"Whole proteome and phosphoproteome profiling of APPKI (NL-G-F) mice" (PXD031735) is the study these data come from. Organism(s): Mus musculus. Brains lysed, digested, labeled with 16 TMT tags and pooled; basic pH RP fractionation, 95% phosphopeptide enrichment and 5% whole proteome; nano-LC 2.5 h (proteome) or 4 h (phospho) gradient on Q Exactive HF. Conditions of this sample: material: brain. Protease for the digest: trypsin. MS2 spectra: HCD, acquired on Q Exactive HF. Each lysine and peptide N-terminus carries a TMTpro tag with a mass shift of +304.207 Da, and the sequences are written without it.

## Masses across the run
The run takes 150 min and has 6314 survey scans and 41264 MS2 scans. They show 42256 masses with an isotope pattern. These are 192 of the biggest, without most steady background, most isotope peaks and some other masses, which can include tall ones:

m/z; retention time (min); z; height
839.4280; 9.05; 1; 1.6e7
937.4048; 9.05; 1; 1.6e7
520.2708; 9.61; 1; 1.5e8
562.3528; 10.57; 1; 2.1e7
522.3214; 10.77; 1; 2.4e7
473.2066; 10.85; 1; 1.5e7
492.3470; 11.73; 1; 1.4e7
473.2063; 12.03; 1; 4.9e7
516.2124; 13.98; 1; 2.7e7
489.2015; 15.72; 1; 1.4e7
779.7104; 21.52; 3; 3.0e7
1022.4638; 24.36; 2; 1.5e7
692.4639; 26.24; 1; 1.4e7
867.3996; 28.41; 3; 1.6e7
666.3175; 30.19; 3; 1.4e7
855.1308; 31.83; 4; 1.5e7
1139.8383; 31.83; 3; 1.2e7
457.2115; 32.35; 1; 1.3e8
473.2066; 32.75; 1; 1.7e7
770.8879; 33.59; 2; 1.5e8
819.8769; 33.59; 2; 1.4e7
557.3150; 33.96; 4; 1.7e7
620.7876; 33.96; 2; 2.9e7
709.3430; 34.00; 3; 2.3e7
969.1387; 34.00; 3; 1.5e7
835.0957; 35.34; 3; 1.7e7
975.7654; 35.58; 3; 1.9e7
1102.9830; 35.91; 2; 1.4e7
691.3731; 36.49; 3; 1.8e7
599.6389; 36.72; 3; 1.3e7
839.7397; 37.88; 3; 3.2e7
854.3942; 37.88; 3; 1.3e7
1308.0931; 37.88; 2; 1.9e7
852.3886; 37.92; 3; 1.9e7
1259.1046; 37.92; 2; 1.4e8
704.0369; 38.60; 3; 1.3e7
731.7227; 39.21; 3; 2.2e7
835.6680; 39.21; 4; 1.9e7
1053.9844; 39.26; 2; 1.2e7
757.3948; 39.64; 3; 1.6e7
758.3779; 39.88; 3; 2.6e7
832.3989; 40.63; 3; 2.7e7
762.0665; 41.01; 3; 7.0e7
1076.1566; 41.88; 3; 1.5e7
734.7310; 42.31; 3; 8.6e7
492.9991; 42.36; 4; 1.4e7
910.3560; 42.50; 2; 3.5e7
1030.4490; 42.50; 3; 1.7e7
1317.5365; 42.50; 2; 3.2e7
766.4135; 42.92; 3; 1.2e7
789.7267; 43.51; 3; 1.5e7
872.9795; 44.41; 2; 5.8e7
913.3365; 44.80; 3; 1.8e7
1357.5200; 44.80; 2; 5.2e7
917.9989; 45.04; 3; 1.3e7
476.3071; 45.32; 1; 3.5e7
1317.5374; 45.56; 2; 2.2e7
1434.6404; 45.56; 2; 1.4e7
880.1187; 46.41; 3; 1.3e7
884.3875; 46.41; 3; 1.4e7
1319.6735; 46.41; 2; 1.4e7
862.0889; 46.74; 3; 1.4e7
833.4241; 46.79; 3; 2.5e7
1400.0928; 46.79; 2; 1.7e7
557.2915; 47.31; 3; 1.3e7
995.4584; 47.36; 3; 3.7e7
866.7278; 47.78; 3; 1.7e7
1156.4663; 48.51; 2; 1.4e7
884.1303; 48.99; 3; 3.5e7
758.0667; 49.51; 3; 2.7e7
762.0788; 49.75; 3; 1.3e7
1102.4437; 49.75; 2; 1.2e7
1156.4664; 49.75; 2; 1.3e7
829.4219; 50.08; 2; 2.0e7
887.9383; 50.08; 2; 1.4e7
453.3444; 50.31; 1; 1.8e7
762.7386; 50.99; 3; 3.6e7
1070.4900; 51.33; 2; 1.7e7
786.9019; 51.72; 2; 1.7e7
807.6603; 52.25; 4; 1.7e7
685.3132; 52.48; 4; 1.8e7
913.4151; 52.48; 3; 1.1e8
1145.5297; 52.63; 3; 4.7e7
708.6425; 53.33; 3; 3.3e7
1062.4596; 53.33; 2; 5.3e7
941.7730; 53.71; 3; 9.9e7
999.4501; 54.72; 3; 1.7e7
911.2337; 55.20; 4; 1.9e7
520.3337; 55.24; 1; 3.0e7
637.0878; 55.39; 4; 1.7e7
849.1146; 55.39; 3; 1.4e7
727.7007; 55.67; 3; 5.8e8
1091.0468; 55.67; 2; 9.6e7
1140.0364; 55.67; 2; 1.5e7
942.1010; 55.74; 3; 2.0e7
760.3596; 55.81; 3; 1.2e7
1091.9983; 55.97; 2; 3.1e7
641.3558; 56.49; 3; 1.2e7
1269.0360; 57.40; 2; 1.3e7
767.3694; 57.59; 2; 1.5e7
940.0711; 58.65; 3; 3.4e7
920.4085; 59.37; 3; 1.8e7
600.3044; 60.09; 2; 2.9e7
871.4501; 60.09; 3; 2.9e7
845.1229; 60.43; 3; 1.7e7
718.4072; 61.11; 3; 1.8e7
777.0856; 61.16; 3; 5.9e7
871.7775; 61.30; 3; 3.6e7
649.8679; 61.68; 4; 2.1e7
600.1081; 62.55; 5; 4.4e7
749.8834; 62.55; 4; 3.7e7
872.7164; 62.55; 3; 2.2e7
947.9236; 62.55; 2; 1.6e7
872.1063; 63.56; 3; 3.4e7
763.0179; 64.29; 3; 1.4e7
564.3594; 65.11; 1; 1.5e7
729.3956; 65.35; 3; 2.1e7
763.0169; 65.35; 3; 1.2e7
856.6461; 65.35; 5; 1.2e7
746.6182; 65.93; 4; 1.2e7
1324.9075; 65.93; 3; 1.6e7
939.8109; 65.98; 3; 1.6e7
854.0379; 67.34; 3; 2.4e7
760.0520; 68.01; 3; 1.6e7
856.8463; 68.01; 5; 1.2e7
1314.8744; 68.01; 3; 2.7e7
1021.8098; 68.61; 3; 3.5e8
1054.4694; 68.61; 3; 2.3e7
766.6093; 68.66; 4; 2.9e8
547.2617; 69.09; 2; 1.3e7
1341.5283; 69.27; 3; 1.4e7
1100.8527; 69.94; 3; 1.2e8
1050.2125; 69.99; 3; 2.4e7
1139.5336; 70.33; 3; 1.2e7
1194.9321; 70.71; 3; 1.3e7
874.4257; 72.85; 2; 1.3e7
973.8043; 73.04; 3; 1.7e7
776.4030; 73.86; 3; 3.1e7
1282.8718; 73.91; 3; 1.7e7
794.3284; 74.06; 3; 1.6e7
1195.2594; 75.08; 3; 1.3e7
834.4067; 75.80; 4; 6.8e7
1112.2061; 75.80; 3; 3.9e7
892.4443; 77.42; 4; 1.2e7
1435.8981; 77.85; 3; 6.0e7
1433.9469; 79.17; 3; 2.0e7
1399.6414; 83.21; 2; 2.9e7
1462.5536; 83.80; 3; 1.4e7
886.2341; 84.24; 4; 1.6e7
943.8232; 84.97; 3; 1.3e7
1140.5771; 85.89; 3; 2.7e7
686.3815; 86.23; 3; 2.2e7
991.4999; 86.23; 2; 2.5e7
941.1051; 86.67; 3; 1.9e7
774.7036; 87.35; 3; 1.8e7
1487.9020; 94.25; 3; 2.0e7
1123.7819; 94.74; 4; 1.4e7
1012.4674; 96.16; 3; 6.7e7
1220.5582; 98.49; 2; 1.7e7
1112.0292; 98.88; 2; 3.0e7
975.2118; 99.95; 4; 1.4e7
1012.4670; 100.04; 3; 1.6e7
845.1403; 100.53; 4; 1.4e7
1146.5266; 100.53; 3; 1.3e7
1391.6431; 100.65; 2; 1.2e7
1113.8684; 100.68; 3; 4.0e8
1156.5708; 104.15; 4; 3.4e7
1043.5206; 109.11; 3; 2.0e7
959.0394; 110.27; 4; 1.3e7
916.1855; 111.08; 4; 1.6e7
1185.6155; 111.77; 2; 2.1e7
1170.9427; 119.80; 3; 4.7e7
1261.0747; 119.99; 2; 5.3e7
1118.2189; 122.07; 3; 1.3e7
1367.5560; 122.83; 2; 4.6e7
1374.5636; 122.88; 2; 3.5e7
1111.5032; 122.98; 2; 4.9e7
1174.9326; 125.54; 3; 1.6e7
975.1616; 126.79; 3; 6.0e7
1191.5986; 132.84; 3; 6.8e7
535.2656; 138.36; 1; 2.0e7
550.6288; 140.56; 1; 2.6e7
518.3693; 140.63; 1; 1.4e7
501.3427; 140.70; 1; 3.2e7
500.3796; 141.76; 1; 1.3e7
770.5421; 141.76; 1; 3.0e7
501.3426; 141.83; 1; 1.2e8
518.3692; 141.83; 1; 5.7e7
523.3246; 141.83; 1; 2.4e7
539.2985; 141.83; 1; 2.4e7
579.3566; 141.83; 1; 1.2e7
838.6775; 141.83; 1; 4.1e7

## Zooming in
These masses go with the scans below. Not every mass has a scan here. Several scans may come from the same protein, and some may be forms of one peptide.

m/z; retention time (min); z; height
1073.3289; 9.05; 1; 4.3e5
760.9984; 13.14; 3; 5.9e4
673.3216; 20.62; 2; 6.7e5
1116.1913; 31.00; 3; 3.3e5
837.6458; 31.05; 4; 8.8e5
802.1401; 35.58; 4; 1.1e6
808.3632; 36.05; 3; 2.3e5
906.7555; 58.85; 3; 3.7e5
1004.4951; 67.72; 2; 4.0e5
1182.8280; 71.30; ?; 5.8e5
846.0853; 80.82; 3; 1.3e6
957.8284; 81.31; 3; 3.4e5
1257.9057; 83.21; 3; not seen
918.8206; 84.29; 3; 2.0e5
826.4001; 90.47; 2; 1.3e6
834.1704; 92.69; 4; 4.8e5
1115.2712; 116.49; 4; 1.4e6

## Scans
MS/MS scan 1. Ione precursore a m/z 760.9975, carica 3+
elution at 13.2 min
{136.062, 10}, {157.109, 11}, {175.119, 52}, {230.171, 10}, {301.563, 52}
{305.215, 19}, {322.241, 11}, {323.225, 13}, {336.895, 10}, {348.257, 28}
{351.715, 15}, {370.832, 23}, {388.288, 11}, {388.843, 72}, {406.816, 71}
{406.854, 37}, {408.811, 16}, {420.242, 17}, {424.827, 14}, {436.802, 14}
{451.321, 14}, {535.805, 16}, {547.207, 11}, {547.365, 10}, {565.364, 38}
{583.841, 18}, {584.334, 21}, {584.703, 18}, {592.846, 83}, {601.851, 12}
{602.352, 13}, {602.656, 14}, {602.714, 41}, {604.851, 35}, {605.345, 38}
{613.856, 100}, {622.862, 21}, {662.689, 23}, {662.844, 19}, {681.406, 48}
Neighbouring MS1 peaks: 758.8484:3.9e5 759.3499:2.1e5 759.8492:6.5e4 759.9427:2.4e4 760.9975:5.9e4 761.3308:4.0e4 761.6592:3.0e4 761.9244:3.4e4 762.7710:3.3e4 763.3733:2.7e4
What it could be:
1. DEDS[Phospho]DDESQSSHGGK	tentative
2. DEDSDDESQS[Phospho]SHGGK	speculative
3. DEDSDDESQSS[Phospho]HGGK	speculative
4. DEDSDDES[Phospho]QSSHGGK	speculative
The peaks do not settle the modification site.
Protein: E3 UFM1-protein ligase 1 (Ufl1, Q8CCJ3)
Fragment ions under the best match:
305.215 → intact tag
351.715 → y4++
420.242 → b1
451.321 → y1
565.364 → y3

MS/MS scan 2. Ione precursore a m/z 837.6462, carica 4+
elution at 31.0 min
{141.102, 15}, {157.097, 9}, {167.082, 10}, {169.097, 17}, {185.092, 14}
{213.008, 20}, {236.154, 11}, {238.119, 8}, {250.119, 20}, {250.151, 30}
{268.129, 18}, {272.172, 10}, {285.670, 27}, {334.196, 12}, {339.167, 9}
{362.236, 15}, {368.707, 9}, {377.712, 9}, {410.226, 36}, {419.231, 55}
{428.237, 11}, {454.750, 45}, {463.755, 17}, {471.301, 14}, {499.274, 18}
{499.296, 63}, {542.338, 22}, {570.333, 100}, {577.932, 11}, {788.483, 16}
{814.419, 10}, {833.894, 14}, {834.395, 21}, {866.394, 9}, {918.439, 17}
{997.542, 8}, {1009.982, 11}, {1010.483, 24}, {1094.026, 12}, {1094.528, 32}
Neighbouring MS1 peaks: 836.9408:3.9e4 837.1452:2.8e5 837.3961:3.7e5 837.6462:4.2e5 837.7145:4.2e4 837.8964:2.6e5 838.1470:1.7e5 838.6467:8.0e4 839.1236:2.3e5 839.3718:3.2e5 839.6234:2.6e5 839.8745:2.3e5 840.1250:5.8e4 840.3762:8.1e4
What it could be:
1. GHAPSTAAPAPS[Phospho]PAPM[Oxidation]SSSVQSDEERQPR as its M+2 isotope	tentative
2. GHAPSTAAPAPSPAPM[Oxidation]SSSVQS[Phospho]DEERQPR as its M+2 isotope	speculative
3. GHAPSTAAPAPSPAPM[Oxidation]S[Phospho]SSVQSDEERQPR as its M+2 isotope	speculative
4. GHAPSTAAPAPSPAPM[Oxidation]SSS[Phospho]VQSDEERQPR as its M+2 isotope	speculative
The peaks do not settle the modification site.
Protein: Transmembrane protein 163 (Tmem163, Q8C996), if the peptide is right
Fragment ions under the best match:
141.102 → int AP-CO
157.097 → int PS-CO
167.082 → int PS-H2O
169.097 → int AP
185.092 → int PS
250.151 → b2++
272.172 → y2
285.670 → b3++
334.196 → b4++
362.236 → b1
368.707 → b5-H2O++
377.712 → b5++
419.231 → b6-H2O++
428.237 → b6++
454.750 → b7-H2O++
463.755 → b7++
471.301 → a2
499.274 → b8++
499.296 → b2
542.338 → a3
570.333 → b3
814.419 → y6
997.542 → b8

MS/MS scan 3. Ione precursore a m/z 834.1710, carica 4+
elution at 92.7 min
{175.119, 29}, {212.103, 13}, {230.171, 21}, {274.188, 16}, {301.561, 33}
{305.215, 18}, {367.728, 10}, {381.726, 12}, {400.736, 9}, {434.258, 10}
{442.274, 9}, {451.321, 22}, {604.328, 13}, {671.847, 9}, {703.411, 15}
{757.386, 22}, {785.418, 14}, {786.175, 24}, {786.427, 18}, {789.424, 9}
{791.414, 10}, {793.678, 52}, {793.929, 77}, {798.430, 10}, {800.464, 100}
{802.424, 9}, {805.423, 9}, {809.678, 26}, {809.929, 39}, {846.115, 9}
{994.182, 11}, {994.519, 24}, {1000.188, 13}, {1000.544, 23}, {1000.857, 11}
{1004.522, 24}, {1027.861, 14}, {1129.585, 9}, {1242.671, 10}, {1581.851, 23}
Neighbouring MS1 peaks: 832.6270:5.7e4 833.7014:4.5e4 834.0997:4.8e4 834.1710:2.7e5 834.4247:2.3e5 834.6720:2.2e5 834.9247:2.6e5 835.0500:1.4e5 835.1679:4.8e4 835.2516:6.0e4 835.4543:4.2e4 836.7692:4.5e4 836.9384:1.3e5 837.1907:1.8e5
What it could be:
1. ATERPM[Oxidation]AQHSS[Phospho]RPELLEAEPGGLLTSR	tentative
2. ATERPM[Oxidation]AQHS[Phospho]SRPELLEAEPGGLLTSR	tentative
The peaks do not settle the modification site.
Protein: Transmembrane protein 25 (Tmem25, Q9DCF1)
Fragment ions under the best match:
175.119 → y1
212.103 → int PGG
305.215 → intact tag
381.726 → b4++
400.736 → y8++
671.847 → b9++
703.411 → y7
800.464 → y8
809.678 → precursor-H3PO4++++
809.929 → precursor-H3PO4++++ iso1
1000.544 → y10
1129.585 → y11
1242.671 → y12
1581.851 → y15

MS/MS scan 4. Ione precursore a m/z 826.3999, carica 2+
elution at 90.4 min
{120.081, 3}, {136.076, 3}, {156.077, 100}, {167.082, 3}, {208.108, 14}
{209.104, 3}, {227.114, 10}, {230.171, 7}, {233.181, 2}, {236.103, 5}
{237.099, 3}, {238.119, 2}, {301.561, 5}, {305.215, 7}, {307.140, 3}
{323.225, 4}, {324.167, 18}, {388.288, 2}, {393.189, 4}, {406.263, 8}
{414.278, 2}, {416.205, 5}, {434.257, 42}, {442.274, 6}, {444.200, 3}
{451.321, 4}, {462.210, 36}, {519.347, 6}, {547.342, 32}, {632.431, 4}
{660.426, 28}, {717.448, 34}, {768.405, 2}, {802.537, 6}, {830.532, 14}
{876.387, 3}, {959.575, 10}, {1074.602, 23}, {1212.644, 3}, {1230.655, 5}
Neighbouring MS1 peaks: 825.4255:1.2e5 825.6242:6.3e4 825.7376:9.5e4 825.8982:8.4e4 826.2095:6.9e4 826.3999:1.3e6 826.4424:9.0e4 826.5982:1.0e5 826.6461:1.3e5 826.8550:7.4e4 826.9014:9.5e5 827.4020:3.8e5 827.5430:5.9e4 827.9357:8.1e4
What it could be:
1. ELLGLEDSS[Phospho]PAH	good
2. ELLGLEDS[Phospho]SPAH	speculative
The peaks do not settle the modification site.
Protein: PiggyBac transposable element-derived protein 5 (Pgbd5, D3YZI9)
Fragment ions under the best match:
156.077 → y1
209.104 → y2-H2O
227.114 → y2
305.215 → intact tag
324.167 → y3
393.189 → y4-H3PO4
406.263 → a1
434.257 → b1
519.347 → a2
547.342 → b2
632.431 → a3
660.426 → b3
717.448 → b4
802.537 → a5
830.532 → b5
959.575 → b6
1074.602 → b7
1230.655 → b9-H3PO4

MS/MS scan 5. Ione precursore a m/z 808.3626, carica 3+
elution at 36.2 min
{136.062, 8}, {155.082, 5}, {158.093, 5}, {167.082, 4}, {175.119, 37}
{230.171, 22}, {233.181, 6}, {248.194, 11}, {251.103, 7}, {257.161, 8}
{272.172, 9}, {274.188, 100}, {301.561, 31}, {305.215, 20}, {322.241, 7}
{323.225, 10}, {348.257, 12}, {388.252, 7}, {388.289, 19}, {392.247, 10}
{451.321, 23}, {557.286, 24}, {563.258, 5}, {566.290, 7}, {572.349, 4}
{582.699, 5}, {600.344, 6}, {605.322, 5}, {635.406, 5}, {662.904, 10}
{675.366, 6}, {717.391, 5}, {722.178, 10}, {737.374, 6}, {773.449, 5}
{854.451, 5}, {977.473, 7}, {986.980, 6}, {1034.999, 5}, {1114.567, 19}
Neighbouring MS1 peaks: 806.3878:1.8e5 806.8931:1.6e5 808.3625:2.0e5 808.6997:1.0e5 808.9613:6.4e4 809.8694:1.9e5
What it could be:
1. SGPESGRS[Phospho]S[Phospho]PYHSQLDVR	tentative
2. SGPES[Phospho]GRSS[Phospho]PYHSQLDVR	speculative
3. SGPES[Phospho]GRS[Phospho]SPYHSQLDVR	speculative
The peaks do not settle the modification site.
Protein: Actin-binding LIM protein 3 (Ablim3, Q69ZX8)
Fragment ions under the best match:
158.093 → y1-NH3
175.119 → y1
257.161 → y2-NH3
274.188 → y2
305.215 → intact tag
392.247 → b1
675.366 → b4
717.391 → y6
854.451 → y7
1114.567 → y9

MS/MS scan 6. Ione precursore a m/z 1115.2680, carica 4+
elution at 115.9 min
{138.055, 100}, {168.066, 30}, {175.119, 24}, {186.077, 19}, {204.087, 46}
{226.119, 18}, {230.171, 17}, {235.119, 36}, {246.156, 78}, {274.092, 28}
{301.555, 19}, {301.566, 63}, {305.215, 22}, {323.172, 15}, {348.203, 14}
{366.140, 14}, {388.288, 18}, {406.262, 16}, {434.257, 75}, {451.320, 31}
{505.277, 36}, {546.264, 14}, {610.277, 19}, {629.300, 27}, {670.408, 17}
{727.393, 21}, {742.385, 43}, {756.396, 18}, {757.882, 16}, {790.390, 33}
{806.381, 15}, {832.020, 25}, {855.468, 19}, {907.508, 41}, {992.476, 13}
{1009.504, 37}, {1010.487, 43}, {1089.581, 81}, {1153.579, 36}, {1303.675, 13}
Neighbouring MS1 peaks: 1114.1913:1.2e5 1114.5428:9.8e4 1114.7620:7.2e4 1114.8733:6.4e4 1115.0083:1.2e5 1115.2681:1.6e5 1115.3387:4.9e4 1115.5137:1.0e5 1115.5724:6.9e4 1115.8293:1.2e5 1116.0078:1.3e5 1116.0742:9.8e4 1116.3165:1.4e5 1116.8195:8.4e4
What it could be: no confident match

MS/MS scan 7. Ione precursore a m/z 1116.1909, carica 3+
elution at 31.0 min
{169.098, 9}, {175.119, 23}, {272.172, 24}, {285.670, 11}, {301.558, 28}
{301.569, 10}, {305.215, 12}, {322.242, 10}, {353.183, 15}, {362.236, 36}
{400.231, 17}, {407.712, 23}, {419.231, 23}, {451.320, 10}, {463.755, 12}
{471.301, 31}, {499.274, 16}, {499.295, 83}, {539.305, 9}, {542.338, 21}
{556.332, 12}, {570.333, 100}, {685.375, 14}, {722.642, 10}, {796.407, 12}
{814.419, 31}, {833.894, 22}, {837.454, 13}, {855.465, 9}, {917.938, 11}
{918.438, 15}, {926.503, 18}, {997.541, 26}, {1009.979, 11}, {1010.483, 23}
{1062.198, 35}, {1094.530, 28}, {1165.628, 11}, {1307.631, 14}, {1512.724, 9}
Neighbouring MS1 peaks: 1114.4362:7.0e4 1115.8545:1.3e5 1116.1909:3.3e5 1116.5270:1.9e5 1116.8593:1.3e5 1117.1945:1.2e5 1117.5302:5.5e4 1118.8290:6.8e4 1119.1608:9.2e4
What it could be:
1. GHAPSTAAPAPS[Phospho]PAPM[Oxidation]SSSVQSDEERQPR as its M+1 isotope	tentative
2. GHAPSTAAPAPSPAPM[Oxidation]SSS[Phospho]VQSDEERQPR as its M+1 isotope	speculative
3. GHAPSTAAPAPSPAPM[Oxidation]S[Phospho]SSVQSDEERQPR as its M+1 isotope	speculative
4. GHAPSTAAPAPSPAPM[Oxidation]SS[Phospho]SVQSDEERQPR as its M+1 isotope	speculative
The peaks do not settle the modification site.
Protein: Transmembrane protein 163 (Tmem163, Q8C996), if the peptide is right
Fragment ions under the best match:
169.098 → int AP
175.119 → y1
272.172 → y2
285.670 → b3++
305.215 → intact tag
362.236 → b1
400.231 → y3
407.712 → y6++
419.231 → b6-H2O++
463.755 → b7++
471.301 → a2
499.274 → b8++
499.295 → b2
539.305 → y4-NH3
542.338 → a3
556.332 → y4
570.333 → b3
685.375 → y5
796.407 → y6-H2O
814.419 → y6
837.454 → b6-H2O
855.465 → b6
926.503 → b7
997.541 → b8
1094.530 → precursor-CH4SO+++
1165.628 → b10

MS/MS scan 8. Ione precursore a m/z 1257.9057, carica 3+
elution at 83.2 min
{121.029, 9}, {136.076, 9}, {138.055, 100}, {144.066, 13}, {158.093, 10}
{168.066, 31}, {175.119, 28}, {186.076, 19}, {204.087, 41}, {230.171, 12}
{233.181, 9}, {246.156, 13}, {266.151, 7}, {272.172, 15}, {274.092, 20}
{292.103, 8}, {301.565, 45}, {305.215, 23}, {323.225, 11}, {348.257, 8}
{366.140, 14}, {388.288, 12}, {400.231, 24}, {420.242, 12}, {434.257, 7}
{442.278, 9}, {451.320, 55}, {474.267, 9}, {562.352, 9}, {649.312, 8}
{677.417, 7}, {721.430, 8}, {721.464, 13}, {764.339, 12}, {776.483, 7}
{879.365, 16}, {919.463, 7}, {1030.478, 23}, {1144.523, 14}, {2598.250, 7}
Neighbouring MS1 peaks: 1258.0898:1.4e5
What it could be:
1. DNDDDQS[Phospho]DKGTYTIELENPNSEEVEAR	tentative
2. DNDDDQSDKGTY[Phospho]TIELENPNSEEVEAR	speculative
3. DNDDDQSDKGTYT[Phospho]IELENPNSEEVEAR	speculative
4. DNDDDQSDKGT[Phospho]YTIELENPNSEEVEAR	speculative
The peaks do not settle the modification site.
Protein: Centrosomal protein of 170 kDa (Cep170, Q6A065)
Fragment ions under the best match:
136.076 → immonium Y
158.093 → y1-NH3
175.119 → y1
246.156 → y2
305.215 → intact tag
420.242 → b1
474.267 → y4
649.312 → b3
764.339 → b4
879.365 → b5
1030.478 → y9
1144.523 → y10

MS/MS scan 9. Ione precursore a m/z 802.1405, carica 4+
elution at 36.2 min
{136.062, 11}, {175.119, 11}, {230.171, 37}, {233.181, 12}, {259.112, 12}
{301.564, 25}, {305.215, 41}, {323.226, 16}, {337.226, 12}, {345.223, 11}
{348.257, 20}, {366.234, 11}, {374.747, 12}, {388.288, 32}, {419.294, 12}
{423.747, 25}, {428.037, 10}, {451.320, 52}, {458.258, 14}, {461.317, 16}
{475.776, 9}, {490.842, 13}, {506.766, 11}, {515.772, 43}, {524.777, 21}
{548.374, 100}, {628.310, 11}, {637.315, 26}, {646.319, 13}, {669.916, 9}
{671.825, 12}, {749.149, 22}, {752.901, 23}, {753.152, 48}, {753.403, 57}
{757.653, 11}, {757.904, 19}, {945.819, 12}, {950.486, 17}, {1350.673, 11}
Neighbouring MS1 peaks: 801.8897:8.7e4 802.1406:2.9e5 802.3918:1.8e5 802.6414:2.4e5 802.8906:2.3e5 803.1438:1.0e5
What it could be:
1. RGGRDS[Phospho]DQDS[Phospho]AEEGTAEKPK	good
2. RGGRDS[Phospho]DQDSAEEGT[Phospho]AEKPK	speculative
The peaks do not settle the modification site.
Protein: F-box/LRR-repeat protein 3 (Fbxl3, Q8C4V4)
Fragment ions under the best match:
305.215 → intact tag
366.234 → b4++
423.747 → b5++
451.320 → y1
458.258 → b6-H3PO4++
461.317 → b1
490.842 → y3++
515.772 → b7-H3PO4++
548.374 → y2
637.315 → b9-H3PO4++
669.916 → y7++

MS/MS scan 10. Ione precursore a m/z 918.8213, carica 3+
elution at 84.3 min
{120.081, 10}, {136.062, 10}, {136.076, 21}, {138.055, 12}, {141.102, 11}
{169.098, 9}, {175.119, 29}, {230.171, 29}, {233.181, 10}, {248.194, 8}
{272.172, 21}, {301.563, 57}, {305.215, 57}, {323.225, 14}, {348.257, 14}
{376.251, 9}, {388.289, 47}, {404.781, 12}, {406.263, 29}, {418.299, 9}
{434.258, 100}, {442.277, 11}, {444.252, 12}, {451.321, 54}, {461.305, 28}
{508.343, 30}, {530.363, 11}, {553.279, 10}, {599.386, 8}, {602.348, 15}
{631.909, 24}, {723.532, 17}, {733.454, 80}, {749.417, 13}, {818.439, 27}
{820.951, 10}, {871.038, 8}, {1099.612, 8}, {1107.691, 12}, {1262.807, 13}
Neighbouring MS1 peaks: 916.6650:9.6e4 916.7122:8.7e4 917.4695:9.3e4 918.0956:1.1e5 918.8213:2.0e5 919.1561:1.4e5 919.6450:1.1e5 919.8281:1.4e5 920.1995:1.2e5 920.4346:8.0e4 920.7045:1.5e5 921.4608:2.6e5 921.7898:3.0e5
What it could be:
1. EPAFS[Phospho]PALQS[Phospho]PKPQGK	firm
Protein: Isoform 3 of Echinoderm microtubule-associated protein-like 1 (Eml1, Q05BC3-3)
Fragment ions:
120.081 → immonium F
141.102 → int PA-CO
169.098 → int PA
305.215 → intact tag
406.263 → a1
434.258 → b1
451.321 → y1
508.343 → y2
530.363 → int PK
602.348 → b3
631.909 → y6++
733.454 → y4
749.417 → b4
818.439 → b5-H3PO4
871.038 → y11-H3PO4++
1099.612 → b8-H3PO4
1262.807 → y6

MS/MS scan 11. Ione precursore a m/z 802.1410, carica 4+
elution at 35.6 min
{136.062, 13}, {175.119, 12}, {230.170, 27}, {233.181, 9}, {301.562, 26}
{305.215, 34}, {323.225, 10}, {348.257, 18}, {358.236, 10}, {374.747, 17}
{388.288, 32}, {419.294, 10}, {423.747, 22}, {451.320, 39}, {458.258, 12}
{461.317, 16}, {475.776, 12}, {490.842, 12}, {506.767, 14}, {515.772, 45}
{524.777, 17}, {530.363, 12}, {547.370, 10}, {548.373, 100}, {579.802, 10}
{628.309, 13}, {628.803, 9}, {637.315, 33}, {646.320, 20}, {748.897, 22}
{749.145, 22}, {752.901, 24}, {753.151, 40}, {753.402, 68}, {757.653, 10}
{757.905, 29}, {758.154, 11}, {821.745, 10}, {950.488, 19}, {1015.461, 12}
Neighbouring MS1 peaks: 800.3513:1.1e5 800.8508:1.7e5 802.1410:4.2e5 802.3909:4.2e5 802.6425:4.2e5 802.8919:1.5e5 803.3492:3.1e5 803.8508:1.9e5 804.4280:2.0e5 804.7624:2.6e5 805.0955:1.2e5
Same precursor as scan 9. Shared peaks include that scan's b1, b5++, y1, y2 and y3++.
What it could be:
1. RGGRDS[Phospho]DQDS[Phospho]AEEGTAEKPK	tentative
2. RGGRDS[Phospho]DQDSAEEGT[Phospho]AEKPK	speculative
The peaks do not settle the modification site.
Protein: F-box/LRR-repeat protein 3 (Fbxl3, Q8C4V4)
Fragment ions under the best match:
305.215 → intact tag
423.747 → b5++
451.320 → y1
458.258 → b6-H3PO4++
461.317 → b1
490.842 → y3++
515.772 → b7-H3PO4++
530.363 → y2-H2O
548.373 → y2
579.802 → b8-H3PO4++
637.315 → b9-H3PO4++

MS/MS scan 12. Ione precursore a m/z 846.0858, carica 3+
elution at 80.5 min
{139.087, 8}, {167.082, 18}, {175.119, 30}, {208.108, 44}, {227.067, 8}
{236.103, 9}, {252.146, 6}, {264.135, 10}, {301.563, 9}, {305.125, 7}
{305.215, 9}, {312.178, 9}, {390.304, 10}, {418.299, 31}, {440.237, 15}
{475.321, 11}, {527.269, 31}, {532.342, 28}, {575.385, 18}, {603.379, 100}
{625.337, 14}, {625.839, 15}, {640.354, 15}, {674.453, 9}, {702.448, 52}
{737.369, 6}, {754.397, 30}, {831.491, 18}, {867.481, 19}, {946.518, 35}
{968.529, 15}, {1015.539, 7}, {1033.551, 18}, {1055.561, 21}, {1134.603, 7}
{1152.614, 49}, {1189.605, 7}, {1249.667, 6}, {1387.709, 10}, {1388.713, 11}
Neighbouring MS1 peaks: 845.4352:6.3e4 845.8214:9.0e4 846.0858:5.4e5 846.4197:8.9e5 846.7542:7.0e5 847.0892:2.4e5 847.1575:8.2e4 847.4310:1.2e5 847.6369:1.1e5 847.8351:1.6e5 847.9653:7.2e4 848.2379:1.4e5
What it could be:
1. LGGAVEDSSS[Phospho]PPSTLNLSGAHR	good
Protein: Caytaxin (Atcay, Q8BHE3)
Fragment ions:
175.119 → y1
305.215 → intact tag
312.178 → y2
390.304 → a1
418.299 → b1
440.237 → y4
475.321 → b2
527.269 → y5
532.342 → b3
575.385 → a4
603.379 → b4
625.337 → y12++
625.839 → y12++ iso1
640.354 → y6
674.453 → a5
702.448 → b5
737.369 → y7-NH3
754.397 → y7
831.491 → b6
867.481 → y8
946.518 → b7
968.529 → y9
1015.539 → b8-H2O
1033.551 → b8
1055.561 → y10
1134.603 → y11-H2O
1152.614 → y11
1189.605 → b10-H3PO4
1249.667 → y12

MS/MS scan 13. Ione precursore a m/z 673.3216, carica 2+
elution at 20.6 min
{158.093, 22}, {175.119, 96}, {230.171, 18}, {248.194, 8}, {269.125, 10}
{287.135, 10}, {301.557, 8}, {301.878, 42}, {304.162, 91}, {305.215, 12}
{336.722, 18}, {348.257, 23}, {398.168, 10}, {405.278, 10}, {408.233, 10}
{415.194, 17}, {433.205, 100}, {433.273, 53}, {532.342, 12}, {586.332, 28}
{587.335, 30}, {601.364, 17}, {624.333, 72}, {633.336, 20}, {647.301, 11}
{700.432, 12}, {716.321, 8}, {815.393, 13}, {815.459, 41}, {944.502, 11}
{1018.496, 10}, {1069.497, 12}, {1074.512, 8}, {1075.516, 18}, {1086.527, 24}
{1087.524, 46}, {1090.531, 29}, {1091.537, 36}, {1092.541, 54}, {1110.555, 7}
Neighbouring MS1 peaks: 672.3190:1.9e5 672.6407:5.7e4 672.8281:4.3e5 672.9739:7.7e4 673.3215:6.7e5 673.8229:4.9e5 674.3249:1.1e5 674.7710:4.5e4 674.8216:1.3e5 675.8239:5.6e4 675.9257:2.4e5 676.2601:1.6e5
What it could be:
1. QVS[Phospho]VDEER	firm
Protein: Junctophilin-3 (Jph3, Q9ET77)
Fragment ions:
158.093 → y1-NH3
175.119 → y1
287.135 → y2-NH3
304.162 → y2
305.215 → intact tag
405.278 → a1
415.194 → y3-H2O
433.205 → y3
433.273 → b1
532.342 → b2
601.364 → b3-H3PO4
624.333 → precursor-H3PO4++
647.301 → y5
700.432 → b4-H3PO4
716.321 → y6-H3PO4
815.393 → y7-H3PO4
815.459 → b5-H3PO4
944.502 → b6-H3PO4

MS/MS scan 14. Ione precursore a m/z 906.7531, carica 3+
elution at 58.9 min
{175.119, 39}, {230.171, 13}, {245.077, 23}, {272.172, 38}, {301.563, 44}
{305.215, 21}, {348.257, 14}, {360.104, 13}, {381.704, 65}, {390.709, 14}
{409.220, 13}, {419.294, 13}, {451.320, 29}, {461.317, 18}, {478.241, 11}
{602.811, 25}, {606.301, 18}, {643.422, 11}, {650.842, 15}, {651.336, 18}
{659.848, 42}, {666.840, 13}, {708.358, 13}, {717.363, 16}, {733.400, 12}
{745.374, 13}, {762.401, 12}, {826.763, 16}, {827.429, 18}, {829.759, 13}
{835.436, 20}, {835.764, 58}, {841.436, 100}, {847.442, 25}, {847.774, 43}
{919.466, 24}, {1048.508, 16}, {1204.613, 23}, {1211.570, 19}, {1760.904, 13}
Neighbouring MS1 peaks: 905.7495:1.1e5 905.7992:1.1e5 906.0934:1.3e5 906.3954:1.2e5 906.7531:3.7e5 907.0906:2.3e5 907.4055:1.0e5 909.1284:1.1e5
What it could be:
1. RIS[Phospho]ETSEDQTLVDRQS[Phospho]FSR	tentative
2. RISET[Phospho]SEDQTLVDRQS[Phospho]FSR	speculative
3. RISETS[Phospho]EDQTLVDRQS[Phospho]FSR	speculative
The peaks do not settle the modification site.
Protein: Histamine H1 receptor (Hrh1, P70174)
Fragment ions under the best match:
175.119 → y1
305.215 → intact tag
381.704 → y6-H3PO4++
409.220 → y3
461.317 → b1
478.241 → y4-H3PO4
602.811 → b8-H3PO4++
606.301 → y5-H3PO4
643.422 → b3-H3PO4
659.848 → y11-H3PO4++
666.840 → b9-H3PO4++
717.363 → b10-H3PO4++
762.401 → y6-H3PO4
1204.613 → b8-H3PO4
1760.904 → b13-H3PO4

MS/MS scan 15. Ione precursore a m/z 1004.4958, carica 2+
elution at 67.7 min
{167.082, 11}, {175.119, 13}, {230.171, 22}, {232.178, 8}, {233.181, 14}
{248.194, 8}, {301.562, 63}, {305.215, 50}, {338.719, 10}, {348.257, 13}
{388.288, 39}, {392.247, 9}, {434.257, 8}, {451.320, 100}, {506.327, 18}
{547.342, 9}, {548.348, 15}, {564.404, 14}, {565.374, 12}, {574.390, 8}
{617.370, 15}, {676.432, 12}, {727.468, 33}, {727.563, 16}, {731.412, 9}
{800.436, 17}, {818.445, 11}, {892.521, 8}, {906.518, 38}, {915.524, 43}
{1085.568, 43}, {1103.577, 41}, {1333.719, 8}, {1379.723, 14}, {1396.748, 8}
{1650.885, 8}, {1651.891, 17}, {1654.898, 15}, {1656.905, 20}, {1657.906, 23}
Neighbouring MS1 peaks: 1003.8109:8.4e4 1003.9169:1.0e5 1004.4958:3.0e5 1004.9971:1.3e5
What it could be:
1. SRS[Phospho]NSGLDY[Phospho]IK	fair
2. SRSNS[Phospho]GLDY[Phospho]IK	speculative
The peaks do not settle the modification site.
Protein: Histamine H1 receptor (Hrh1, P70174)
Fragment ions under the best match:
305.215 → intact tag
392.247 → b1
451.320 → y1
548.348 → b2
564.404 → y2
617.370 → b3-H3PO4
731.412 → b4-H3PO4
818.445 → b5-H3PO4
1103.577 → b8-H3PO4

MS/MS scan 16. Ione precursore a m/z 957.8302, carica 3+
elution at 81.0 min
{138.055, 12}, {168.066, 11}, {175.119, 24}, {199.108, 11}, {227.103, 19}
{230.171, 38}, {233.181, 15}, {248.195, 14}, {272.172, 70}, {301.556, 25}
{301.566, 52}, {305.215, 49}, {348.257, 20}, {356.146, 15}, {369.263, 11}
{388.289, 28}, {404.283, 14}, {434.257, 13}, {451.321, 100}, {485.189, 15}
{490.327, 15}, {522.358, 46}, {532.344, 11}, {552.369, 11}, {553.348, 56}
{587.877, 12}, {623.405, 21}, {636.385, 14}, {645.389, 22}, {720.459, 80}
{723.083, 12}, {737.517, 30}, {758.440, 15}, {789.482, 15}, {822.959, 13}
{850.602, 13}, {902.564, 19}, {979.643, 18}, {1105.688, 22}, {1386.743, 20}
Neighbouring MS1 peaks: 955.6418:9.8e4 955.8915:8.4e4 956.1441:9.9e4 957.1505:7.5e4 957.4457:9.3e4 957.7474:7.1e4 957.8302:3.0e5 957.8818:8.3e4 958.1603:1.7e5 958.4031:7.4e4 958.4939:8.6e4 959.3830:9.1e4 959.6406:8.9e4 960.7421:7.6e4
What it could be:
1. KLEGS[Phospho]PSPEEELS[Phospho]PTAK	firm
Protein: Uncharacterized protein KIAA0232 (Kiaa0232, Q80U59)
Fragment ions:
199.108 → int PT
227.103 → int PE
305.215 → intact tag
356.146 → int PEE
369.263 → b1++
451.321 → y1
485.189 → int PEEE
490.327 → b3++
522.358 → y2
553.348 → b5-H3PO4++
623.405 → y3
645.389 → b7-H3PO4++
720.459 → y4
737.517 → b1
758.440 → b9-H3PO4++
789.482 → y5-H3PO4
822.959 → b10-H3PO4++
850.602 → b2
902.564 → y6-H3PO4
979.643 → b3
1105.688 → b5-H3PO4
1386.743 → y10-H3PO4

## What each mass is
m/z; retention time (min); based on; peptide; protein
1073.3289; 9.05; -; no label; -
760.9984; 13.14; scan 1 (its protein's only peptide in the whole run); DEDS[Phospho]DDESQSSHGGK (site uncertain); Ufl1 (rests on one peptide)
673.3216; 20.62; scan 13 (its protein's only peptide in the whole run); QVS[Phospho]VDEER; Jph3 (rests on one peptide)
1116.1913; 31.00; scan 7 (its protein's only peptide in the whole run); GHAPSTAAPAPS[Phospho]PAPM[Oxidation]SSSVQSDEERQPR as its M+1 isotope (only a guess); Tmem163, if the peptide is right (rests on one peptide)
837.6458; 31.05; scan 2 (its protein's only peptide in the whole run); GHAPSTAAPAPS[Phospho]PAPM[Oxidation]SSSVQSDEERQPR as its M+2 isotope (only a guess); Tmem163, if the peptide is right (rests on one peptide)
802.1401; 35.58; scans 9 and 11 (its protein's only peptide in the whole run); RGGRDS[Phospho]DQDS[Phospho]AEEGTAEKPK (site uncertain); Fbxl3 (rests on one peptide)
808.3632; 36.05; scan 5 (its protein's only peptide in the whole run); SGPESGRS[Phospho]S[Phospho]PYHSQLDVR (site uncertain); Ablim3 (rests on one peptide)
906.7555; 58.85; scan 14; RIS[Phospho]ETSEDQTLVDRQS[Phospho]FSR (site uncertain); Hrh1
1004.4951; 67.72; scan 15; SRS[Phospho]NSGLDY[Phospho]IK (site uncertain); Hrh1
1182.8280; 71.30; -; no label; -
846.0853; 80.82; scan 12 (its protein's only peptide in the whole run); LGGAVEDSSS[Phospho]PPSTLNLSGAHR; Atcay (rests on one peptide)
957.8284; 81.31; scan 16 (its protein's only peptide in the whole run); KLEGS[Phospho]PSPEEELS[Phospho]PTAK; Kiaa0232 (rests on one peptide)
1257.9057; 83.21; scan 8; DNDDDQS[Phospho]DKGTYTIELENPNSEEVEAR (site uncertain); Cep170
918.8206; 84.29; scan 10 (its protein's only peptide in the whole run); EPAFS[Phospho]PALQS[Phospho]PKPQGK; Eml1 (rests on one peptide)
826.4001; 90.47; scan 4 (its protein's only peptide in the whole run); ELLGLEDSS[Phospho]PAH (site uncertain); Pgbd5 (rests on one peptide)
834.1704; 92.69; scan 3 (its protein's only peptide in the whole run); ATERPM[Oxidation]AQHSS[Phospho]RPELLEAEPGGLLTSR (site uncertain); Tmem25 (rests on one peptide)
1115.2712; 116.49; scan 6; no label; -

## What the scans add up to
- Scans 14 and 15: 2 peptides of Histamine H1 receptor (Hrh1, P70174). These scans cover residues 342-360 and 379-389 of its 488 residues.